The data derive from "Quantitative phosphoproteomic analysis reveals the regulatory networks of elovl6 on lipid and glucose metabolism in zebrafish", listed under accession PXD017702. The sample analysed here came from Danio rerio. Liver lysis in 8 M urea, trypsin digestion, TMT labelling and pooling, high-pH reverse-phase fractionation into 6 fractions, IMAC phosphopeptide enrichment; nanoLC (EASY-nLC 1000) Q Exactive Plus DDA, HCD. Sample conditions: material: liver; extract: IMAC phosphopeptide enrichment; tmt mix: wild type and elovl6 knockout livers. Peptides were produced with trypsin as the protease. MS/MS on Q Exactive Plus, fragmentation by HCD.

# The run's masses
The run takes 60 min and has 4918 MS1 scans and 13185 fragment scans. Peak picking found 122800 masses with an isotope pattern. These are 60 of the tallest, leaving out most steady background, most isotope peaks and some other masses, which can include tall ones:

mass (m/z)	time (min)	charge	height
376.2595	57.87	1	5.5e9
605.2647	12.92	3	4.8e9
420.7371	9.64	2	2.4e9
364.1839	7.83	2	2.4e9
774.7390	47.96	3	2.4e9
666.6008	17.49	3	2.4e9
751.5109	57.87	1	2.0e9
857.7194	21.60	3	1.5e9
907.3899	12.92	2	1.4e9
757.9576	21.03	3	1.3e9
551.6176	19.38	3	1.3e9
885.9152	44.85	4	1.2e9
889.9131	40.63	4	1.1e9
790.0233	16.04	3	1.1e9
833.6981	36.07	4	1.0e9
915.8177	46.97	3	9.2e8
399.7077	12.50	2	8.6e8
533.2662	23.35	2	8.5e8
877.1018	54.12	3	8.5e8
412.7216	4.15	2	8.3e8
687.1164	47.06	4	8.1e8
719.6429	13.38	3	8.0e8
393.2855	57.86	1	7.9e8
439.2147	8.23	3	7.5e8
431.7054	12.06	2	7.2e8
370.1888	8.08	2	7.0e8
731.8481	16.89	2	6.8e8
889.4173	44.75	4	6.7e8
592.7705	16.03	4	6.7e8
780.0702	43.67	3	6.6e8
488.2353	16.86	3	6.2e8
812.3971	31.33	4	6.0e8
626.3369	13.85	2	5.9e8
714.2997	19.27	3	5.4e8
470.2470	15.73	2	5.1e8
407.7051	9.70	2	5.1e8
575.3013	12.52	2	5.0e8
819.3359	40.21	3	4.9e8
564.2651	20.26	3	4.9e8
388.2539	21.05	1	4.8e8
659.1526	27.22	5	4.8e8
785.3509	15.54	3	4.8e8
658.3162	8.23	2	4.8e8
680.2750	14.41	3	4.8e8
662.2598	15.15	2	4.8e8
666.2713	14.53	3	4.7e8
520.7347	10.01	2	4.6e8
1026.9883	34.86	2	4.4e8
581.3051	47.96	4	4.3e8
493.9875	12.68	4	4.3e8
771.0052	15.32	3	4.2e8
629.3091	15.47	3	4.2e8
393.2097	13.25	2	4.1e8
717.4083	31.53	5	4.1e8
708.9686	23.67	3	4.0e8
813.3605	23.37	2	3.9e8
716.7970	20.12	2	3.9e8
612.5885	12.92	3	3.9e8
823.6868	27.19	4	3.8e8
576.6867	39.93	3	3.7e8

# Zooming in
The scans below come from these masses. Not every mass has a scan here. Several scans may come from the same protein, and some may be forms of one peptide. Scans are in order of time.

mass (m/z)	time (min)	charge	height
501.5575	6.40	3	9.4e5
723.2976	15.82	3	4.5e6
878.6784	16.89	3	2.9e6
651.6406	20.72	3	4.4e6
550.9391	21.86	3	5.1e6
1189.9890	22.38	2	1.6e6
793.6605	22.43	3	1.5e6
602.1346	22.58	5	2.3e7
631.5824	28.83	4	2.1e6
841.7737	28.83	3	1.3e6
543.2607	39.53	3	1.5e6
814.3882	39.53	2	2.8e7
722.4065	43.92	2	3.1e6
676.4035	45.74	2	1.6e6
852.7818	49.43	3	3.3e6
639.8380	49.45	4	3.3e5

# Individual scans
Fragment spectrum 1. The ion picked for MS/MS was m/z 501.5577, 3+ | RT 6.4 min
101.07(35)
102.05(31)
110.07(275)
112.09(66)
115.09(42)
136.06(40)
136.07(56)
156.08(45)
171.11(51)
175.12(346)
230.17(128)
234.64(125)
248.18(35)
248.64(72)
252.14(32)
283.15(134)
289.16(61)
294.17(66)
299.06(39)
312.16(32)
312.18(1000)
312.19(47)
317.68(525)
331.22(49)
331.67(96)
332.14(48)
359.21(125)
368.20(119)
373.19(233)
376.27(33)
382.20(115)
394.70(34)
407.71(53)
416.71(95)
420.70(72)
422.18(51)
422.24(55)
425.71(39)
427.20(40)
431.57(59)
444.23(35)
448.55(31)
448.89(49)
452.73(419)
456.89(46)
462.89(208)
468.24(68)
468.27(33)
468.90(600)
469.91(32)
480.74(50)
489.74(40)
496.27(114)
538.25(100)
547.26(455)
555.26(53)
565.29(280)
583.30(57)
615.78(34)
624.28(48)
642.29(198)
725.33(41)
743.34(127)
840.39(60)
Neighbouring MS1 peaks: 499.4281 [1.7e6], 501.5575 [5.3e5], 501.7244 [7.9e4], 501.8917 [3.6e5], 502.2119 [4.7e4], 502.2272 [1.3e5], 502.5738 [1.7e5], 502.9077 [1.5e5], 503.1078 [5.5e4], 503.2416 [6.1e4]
Sequences that fit:
* [TMT6plex]-EHS[Phospho]PTSQDHR (confidence 0.99)
Peak assignments:
175.12: y1
312.18: y2
427.20: y3
555.26: y4
642.29: y5
743.34: y6
840.39: y7
420.70: y7^2+
359.21: b1
496.27: b2
248.64: b2^2+
332.14: b3^2+
294.17: y2-H2O
624.28: y5-H2O
725.33: y6-H2O
565.29: b3-H3PO4
283.15: b3-H3PO4^2+
331.67: b4-H3PO4^2+
382.20: b5-H3PO4^2+
422.18: b5-H2O^2+
425.71: b6-H3PO4^2+
489.74: b7-H3PO4^2+
547.26: b8-H3PO4^2+
615.78: b9-H3PO4^2+
331.22: a1
468.27: a2
468.90: p-H3PO4^3+
101.07: imm. Q
102.05: imm. E
110.07: imm. H
112.09: imm. R-NH3
230.17: cleaved tag

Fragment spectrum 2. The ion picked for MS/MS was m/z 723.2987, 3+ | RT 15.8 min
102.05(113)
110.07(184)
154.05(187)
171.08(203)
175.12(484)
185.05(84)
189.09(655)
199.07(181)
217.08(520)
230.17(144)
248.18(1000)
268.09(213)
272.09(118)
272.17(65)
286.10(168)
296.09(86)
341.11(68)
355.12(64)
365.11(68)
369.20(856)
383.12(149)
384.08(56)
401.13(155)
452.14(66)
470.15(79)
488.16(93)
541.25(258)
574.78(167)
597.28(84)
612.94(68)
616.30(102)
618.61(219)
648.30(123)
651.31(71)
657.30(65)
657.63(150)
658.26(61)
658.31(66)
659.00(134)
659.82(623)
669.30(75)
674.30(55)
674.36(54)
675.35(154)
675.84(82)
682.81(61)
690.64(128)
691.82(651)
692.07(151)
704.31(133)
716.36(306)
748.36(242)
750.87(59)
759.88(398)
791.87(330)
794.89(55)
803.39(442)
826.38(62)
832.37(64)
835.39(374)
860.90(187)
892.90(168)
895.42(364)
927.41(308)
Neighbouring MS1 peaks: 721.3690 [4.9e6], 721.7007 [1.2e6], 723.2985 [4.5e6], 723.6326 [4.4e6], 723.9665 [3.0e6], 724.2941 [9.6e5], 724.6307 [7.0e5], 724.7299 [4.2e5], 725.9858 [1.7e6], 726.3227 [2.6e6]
Sequences that fit:
* [TMT6plex]-SESDS[Phospho]SLSM[Oxidation]SQYGDGHR (confidence 0.65)
* [TMT6plex]-SESDSS[Phospho]LSM[Oxidation]SQYGDGHR (confidence 0.15)
* another sequence or form (confidence 0.20)
Peak assignments, assuming the first:
175.12: y1
369.20: y3
541.25: y5
704.31: y6
832.37: y7
648.30: b4
690.64: p-H3PO4^3+
102.05: imm. E
110.07: imm. H
230.17: cleaved tag

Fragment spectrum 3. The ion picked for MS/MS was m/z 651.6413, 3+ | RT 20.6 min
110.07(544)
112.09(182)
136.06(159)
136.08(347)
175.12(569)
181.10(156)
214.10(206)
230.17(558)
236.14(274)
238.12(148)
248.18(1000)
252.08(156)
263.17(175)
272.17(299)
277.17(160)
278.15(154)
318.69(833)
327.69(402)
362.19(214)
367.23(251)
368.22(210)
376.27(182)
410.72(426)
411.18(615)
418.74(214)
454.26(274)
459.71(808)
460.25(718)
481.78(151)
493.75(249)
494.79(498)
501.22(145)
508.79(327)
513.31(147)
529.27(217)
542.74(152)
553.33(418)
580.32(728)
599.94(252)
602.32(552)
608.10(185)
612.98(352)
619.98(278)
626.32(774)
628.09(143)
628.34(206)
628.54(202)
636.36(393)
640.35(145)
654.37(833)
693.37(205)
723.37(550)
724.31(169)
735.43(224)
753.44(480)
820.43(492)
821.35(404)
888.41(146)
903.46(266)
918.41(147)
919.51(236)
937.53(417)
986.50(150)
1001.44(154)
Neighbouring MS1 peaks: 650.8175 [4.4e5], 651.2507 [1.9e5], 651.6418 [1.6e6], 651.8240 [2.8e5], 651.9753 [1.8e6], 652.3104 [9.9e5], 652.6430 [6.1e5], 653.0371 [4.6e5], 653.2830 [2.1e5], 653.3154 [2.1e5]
Sequences that fit:
* [TMT6plex]-HSVTVTT[Phospho]PPPS[Phospho]PTSR (confidence 0.70)
* [TMT6plex]-HSVTVT[Phospho]TPPPS[Phospho]PTSR (confidence 0.20)
Peak assignments, assuming the first:
175.12: y1
460.25: y4
724.31: y6
821.35: y7
411.18: y7^2+
918.41: y8
459.71: y8^2+
367.23: b1
454.26: b2
553.33: b3
277.17: b3^2+
654.37: b4
327.69: b4^2+
753.44: b5
529.27: y5-H3PO4
626.32: y6-H3PO4
723.37: y7-H3PO4
362.19: y7-H3PO4^2+
820.43: y8-H3PO4
410.72: y8-H3PO4^2+
1001.44: y9-H3PO4
501.22: y9-H3PO4^2+
636.36: b4-H2O
318.69: b4-H2O^2+
735.43: b5-H2O
368.22: b5-H2O^2+
418.74: b6-H2O^2+
937.53: b7-H3PO4
110.07: imm. H
112.09: imm. R-NH3
230.17: cleaved tag

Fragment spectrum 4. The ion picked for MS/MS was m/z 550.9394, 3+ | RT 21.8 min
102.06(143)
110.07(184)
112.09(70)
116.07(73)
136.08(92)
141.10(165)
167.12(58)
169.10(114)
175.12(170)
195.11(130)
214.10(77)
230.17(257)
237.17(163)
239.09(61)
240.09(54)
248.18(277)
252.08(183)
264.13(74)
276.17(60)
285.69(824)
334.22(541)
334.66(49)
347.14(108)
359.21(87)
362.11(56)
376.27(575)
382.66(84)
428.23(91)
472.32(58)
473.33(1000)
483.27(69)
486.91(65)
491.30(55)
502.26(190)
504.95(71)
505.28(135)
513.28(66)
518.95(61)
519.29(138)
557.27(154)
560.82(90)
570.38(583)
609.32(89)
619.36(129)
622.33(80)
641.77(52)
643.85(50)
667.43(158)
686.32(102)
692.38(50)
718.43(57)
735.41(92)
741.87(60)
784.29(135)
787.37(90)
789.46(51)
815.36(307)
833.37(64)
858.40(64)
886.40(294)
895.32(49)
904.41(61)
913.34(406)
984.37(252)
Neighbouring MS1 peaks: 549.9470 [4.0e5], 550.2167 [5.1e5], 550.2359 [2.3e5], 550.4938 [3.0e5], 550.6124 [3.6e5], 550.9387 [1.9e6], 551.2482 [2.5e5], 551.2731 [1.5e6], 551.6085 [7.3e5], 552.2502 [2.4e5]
Sequences that fit: no peptide assigned

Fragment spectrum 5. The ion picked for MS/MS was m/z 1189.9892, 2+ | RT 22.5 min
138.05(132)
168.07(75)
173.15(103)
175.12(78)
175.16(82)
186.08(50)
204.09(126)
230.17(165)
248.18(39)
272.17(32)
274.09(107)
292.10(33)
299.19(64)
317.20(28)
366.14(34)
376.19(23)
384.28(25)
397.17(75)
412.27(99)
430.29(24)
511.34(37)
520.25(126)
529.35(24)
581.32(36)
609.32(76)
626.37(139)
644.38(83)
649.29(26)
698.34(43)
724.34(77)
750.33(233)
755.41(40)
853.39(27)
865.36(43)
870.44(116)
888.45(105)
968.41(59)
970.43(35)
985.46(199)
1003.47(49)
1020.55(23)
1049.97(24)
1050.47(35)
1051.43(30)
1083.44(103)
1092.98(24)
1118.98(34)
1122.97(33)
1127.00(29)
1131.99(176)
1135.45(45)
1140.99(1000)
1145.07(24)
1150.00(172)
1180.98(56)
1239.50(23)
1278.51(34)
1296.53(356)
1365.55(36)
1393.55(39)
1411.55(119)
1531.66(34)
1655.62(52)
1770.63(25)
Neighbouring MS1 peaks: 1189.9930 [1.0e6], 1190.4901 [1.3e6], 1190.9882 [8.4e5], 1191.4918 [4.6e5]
Sequences that fit:
* [TMT6plex]-S[Phospho]LVDEDN[Deamidated]GSTGEDTEGSGSGR (confidence 0.90)
Peak assignments:
175.12: y1
376.19: y4
520.25: y6
649.29: y7
750.33: y8
865.36: y9
1051.43: y11
1239.50: y13
1296.53: y14
1411.55: y15
1655.62: y17
1770.63: y18
397.17: b1
609.32: b3
724.34: b4
853.39: b5
968.41: b6
1083.44: b7
1135.45: y12-NH3
1278.51: y14-H2O
1393.55: y15-H2O
412.27: b2-H3PO4
511.34: b3-H3PO4
626.37: b4-H3PO4
755.41: b5-H3PO4
870.44: b6-H3PO4
985.46: b7-H3PO4
1531.66: b13-H3PO4
581.32: a3
1140.99: p-H3PO4^2+
1180.98: p-H2O^2+
230.17: cleaved tag

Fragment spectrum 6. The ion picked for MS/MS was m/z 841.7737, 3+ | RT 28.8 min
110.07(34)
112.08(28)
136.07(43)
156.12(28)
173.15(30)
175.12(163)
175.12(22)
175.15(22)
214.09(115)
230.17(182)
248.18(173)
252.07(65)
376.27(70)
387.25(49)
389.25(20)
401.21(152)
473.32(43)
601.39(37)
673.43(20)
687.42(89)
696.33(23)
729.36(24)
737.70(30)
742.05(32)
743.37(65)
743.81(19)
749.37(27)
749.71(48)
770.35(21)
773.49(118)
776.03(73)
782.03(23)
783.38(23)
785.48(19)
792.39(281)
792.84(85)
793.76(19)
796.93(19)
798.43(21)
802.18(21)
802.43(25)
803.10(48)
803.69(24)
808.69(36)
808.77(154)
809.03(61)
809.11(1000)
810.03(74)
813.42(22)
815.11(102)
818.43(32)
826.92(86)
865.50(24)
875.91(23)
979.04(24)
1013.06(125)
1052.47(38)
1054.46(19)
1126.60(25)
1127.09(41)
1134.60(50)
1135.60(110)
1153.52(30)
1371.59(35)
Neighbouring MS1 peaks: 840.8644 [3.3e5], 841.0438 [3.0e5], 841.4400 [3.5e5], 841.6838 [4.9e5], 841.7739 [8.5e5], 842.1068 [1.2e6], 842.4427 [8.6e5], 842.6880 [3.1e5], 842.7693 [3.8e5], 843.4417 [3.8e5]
Sequences that fit:
* [TMT6plex]-K[TMT6plex]ADWGK[TMT6plex]PVC[Carbamidomethyl]PES[Phospho]PER (confidence 0.90)
Peak assignments:
175.12: y1
401.21: y3
875.91: y12^2+
773.49: b3
387.25: b3^2+
687.42: b6^2+
785.48: b8^2+
865.50: b9^2+
696.33: y6-H3PO4
1052.47: y9-H3PO4
826.92: y12-H3PO4^2+
1013.06: b12-H3PO4^2+
809.11: p-H3PO4^3+
112.08: imm. R-NH3
230.17: cleaved tag

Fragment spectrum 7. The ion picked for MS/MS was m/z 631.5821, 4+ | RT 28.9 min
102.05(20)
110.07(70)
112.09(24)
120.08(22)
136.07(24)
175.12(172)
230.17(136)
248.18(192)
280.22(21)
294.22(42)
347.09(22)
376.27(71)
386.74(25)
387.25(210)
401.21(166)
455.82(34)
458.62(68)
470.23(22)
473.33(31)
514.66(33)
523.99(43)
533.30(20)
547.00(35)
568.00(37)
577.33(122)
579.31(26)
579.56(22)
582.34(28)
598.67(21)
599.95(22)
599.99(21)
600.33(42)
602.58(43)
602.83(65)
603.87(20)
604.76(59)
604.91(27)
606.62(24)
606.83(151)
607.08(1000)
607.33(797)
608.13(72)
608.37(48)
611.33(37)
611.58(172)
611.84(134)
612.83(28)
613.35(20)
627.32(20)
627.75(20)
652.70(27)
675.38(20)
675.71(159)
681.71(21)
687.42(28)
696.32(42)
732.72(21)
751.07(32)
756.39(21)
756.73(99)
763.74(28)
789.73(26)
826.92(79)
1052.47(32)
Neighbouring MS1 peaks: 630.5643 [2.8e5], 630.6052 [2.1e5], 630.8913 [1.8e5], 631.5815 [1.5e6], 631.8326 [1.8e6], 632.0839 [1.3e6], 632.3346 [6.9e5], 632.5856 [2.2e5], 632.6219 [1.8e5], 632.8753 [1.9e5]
Same neutral mass as scan 6, in a different charge state and at about the same time. Recurring here: that scan's b3^2+, b6^2+, y1 and y3.
Sequences that fit:
* [TMT6plex]-K[TMT6plex]ADWGK[TMT6plex]PVC[Carbamidomethyl]PES[Phospho]PER (confidence 0.99)
Peak assignments:
175.12: y1
401.21: y3
294.22: b1^2+
387.25: b3^2+
687.42: b6^2+
458.62: b6^3+
523.99: b8^3+
577.33: b9^3+
652.70: b11^3+
470.23: y4-H3PO4
696.32: y6-H3PO4
1052.47: y9-H3PO4
826.92: y12-H3PO4^2+
607.08: p-H3PO4^4+
627.32: p-NH3^4+
102.05: imm. E
112.09: imm. R-NH3
230.17: cleaved tag
607.33: p-H3PO4^4+ 13C

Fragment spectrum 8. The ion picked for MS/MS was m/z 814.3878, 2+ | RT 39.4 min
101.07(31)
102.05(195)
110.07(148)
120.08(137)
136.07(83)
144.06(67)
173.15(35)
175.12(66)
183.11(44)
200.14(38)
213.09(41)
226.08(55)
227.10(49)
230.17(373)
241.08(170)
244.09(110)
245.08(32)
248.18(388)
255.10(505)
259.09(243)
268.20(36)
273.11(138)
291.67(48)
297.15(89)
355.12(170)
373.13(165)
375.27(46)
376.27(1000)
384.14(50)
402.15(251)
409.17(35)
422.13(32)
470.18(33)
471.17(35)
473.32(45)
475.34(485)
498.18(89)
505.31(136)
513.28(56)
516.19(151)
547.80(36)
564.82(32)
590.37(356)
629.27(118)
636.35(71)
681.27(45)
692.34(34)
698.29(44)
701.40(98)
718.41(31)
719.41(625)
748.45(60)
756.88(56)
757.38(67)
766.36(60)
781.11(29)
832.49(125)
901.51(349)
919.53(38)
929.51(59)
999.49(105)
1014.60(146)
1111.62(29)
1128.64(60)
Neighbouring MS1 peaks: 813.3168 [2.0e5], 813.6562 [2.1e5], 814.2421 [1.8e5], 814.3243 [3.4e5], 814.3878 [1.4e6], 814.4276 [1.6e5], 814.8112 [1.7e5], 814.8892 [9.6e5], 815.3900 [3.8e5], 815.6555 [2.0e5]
Sequences that fit:
* [Acetyl]-TEENIS[Phospho]IEDVK[TMT6plex] (confidence 0.99)
Peak assignments:
376.27: y1
475.34: y2
590.37: y3
719.41: y4
832.49: y5
999.49: y6
144.06: b1
273.11: b2
402.15: b3
516.19: b4
629.27: b5
701.40: y4-H2O
901.51: y6-H3PO4
1014.60: y7-H3PO4
1128.64: y8-H3PO4
564.82: y8-H3PO4^2+
255.10: b2-H2O
384.14: b3-H2O
498.18: b4-H2O
698.29: b6-H3PO4
226.08: int EN-H2O
241.08: int EE-H2O
244.09: int EN
245.08: int ED
259.09: int EE
355.12: int EEN-H2O
373.13: int EEN
102.05: imm. E
230.17: cleaved tag

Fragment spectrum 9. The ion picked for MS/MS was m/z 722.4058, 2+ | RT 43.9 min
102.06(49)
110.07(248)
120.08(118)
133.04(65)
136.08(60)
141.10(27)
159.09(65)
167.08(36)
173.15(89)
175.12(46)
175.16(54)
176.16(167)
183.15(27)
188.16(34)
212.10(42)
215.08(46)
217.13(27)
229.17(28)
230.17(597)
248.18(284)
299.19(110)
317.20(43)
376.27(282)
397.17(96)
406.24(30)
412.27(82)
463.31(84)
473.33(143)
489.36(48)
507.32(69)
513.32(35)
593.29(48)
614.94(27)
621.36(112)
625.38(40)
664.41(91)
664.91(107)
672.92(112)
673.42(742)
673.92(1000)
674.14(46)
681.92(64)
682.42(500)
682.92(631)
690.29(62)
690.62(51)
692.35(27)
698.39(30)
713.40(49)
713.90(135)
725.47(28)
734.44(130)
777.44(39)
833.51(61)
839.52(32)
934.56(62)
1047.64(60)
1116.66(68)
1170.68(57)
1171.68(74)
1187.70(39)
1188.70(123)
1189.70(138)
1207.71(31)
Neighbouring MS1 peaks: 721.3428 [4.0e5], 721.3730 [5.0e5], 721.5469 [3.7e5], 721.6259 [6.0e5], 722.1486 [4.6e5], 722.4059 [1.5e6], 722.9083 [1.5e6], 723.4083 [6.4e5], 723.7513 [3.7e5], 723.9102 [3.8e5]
Sequences that fit:
* [TMT6plex]-S[Phospho]LTVLNMK[TMT6plex] (confidence 0.99)
Peak assignments:
376.27: y1
507.32: y2
621.36: y3
734.44: y4
833.51: y5
934.56: y6
1047.64: y7
397.17: b1
412.27: b2-H3PO4
513.32: b3-H3PO4
593.29: b3-H2O
692.35: b4-H2O
725.47: b5-H3PO4
839.52: b6-H3PO4
673.42: p-H3PO4^2+
713.40: p-H2O^2+
230.17: cleaved tag
673.92: p-H3PO4^2+ 13C

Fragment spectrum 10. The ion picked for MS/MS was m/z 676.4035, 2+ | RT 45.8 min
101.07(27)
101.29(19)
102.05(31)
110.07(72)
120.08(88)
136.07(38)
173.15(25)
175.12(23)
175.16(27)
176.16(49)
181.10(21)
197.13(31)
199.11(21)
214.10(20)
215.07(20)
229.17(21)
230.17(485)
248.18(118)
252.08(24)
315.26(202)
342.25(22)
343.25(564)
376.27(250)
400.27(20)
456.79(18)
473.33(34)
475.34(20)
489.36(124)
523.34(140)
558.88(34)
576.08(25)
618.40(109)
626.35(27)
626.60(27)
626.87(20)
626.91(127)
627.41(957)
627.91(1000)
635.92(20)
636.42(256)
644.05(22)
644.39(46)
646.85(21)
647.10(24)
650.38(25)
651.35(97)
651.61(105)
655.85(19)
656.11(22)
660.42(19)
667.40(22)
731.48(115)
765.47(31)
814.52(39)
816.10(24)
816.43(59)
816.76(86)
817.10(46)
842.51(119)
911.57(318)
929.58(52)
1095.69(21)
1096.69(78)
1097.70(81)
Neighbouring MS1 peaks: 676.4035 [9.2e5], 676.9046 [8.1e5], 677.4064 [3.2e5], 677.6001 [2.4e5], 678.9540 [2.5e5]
Sequences that fit:
* [TMT6plex]-LPT[Phospho]IEIK[TMT6plex] (confidence 0.99)
Peak assignments:
376.27: y1
489.36: y2
618.40: y3
731.48: y4
343.25: b1
814.52: y5-H3PO4
911.57: y6-H3PO4
523.34: b3-H3PO4
765.47: b5-H3PO4
315.26: a1
627.41: p-H3PO4^2+
667.40: p-H2O^2+
102.05: imm. E
230.17: cleaved tag
627.91: p-H3PO4^2+ 13C

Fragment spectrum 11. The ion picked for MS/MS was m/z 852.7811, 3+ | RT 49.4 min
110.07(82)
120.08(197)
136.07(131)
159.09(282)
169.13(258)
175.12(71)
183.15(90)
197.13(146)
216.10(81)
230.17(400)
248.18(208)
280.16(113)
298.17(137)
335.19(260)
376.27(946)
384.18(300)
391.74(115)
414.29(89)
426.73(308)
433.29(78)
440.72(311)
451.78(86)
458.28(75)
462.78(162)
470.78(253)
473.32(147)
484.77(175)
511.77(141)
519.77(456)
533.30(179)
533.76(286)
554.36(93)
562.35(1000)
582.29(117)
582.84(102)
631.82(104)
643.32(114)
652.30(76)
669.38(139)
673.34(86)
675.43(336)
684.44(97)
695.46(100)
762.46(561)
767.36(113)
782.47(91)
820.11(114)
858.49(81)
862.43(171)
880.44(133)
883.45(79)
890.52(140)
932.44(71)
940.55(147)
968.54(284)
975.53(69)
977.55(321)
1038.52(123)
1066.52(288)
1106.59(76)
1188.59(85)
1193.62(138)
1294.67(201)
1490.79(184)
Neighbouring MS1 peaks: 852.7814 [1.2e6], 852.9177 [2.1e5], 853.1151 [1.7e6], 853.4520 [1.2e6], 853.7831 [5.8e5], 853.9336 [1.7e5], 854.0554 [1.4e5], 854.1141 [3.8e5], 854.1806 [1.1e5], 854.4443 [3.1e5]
Sequences that fit:
* [TMT6plex]-RVS[Phospho]DLWPVTSESQSLWK[TMT6plex] (confidence 0.99)
Peak assignments:
376.27: y1
562.35: y2
675.43: y3
762.46: y4
890.52: y5
977.55: y6
1106.59: y7
1193.62: y8
1294.67: y9
1490.79: y11
767.36: b4
384.18: b4^2+
880.44: b5
440.72: b5^2+
1066.52: b6
533.76: b6^2+
582.29: b7^2+
631.82: b8^2+
554.36: b3-H3PO4
669.38: b4-H3PO4
335.19: b4-H3PO4^2+
782.47: b5-H3PO4
862.43: b5-H2O
391.74: b5-H3PO4^2+
968.54: b6-H3PO4
484.77: b6-H3PO4^2+
533.30: b7-H3PO4^2+
582.84: b8-H3PO4^2+
673.34: b9-H2O^2+
932.44: b14-H2O^2+
1038.52: a6
820.11: p-H3PO4^3+
169.13: int PV-CO
197.13: int PV
216.10: int SQ
280.16: int PVT-H2O
298.17: int PVT
159.09: imm. W
230.17: cleaved tag

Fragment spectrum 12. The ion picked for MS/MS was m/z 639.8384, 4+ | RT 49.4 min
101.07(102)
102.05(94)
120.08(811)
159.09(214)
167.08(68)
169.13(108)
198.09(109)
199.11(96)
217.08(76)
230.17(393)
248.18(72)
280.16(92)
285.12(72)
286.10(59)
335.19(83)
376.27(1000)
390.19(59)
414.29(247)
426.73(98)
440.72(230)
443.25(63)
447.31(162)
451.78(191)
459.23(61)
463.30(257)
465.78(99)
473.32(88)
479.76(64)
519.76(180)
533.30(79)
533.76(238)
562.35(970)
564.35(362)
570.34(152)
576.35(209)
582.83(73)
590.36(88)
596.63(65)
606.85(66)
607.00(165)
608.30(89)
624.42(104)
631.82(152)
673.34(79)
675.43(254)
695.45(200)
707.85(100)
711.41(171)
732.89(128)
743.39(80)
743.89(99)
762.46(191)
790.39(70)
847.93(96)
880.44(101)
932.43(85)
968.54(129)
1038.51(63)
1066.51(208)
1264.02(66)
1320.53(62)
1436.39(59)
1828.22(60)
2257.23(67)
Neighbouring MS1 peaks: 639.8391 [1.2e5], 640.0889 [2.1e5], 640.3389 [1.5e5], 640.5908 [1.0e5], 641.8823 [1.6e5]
Same neutral mass as scan 11, in a different charge state and at about the same time. The peaks in common include scan 11's b5^2+, b6, b6^2+, b8^2+, y1, y2, y3 and y4.
Sequences that fit:
* [TMT6plex]-RVS[Phospho]DLWPVTSESQSLWK[TMT6plex] (confidence 0.99)
Peak assignments:
376.27: y1
562.35: y2
675.43: y3
762.46: y4
880.44: b5
440.72: b5^2+
1066.51: b6
533.76: b6^2+
631.82: b8^2+
790.39: b11^2+
335.19: b4-H3PO4^2+
968.54: b6-H3PO4
533.30: b7-H3PO4^2+
582.83: b8-H3PO4^2+
673.34: b9-H2O^2+
932.43: b14-H2O^2+
101.07: imm. Q
102.05: imm. E
159.09: imm. W
230.17: cleaved tag

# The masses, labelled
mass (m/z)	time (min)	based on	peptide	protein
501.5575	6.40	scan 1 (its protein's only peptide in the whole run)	[TMT6plex]-EHS[Phospho]PTSQDHR	fip1l1a (rests on one peptide)
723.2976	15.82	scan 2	[TMT6plex]-SESDS[Phospho]SLSM[Oxidation]SQYGDGHR (uncertain)	stim1b, if the peptide is right
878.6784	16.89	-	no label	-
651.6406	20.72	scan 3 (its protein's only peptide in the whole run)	[TMT6plex]-HSVTVTT[Phospho]PPPS[Phospho]PTSR (site uncertain)	xpo6 (rests on one peptide)
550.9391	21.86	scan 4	no label	-
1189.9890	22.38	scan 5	[TMT6plex]-S[Phospho]LVDEDN[Deamidated]GSTGEDTEGSGSGR	stim1b
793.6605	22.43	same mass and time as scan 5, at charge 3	[TMT6plex]-S[Phospho]LVDEDN[Deamidated]GSTGEDTEGSGSGR	stim1b
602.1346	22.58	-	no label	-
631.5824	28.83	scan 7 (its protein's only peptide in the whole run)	[TMT6plex]-K[TMT6plex]ADWGK[TMT6plex]PVC[Carbamidomethyl]PES[Phospho]PER	uimc1 (rests on one peptide)
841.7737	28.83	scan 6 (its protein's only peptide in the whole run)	[TMT6plex]-K[TMT6plex]ADWGK[TMT6plex]PVC[Carbamidomethyl]PES[Phospho]PER	uimc1 (rests on one peptide)
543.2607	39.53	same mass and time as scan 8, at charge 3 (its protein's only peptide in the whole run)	[Acetyl]-TEENIS[Phospho]IEDVK[TMT6plex]	slc1a5 (rests on one peptide)
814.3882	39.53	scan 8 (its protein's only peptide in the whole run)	[Acetyl]-TEENIS[Phospho]IEDVK[TMT6plex]	slc1a5 (rests on one peptide)
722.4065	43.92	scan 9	[TMT6plex]-S[Phospho]LTVLNMK[TMT6plex]	stk10
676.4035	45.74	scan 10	[TMT6plex]-LPT[Phospho]IEIK[TMT6plex]	stk10
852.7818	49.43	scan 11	[TMT6plex]-RVS[Phospho]DLWPVTSESQSLWK[TMT6plex]	stim1b
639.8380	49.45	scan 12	[TMT6plex]-RVS[Phospho]DLWPVTSESQSLWK[TMT6plex]	stim1b

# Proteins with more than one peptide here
- Scans 5, 11 and 12: 2 peptides of Stromal interaction molecule 1b isoform X1 (stim1b, A0AC58I7Q6). These scans cover residues 493-509 and 719-739 of its 753 residues. Scan 2 may belong here too.
- Scans 9 and 10: 2 peptides of Serine/threonine-protein kinase 10 (stk10, Q7SY52). These scans cover residues 12-18 and 611-618 of its 974 residues.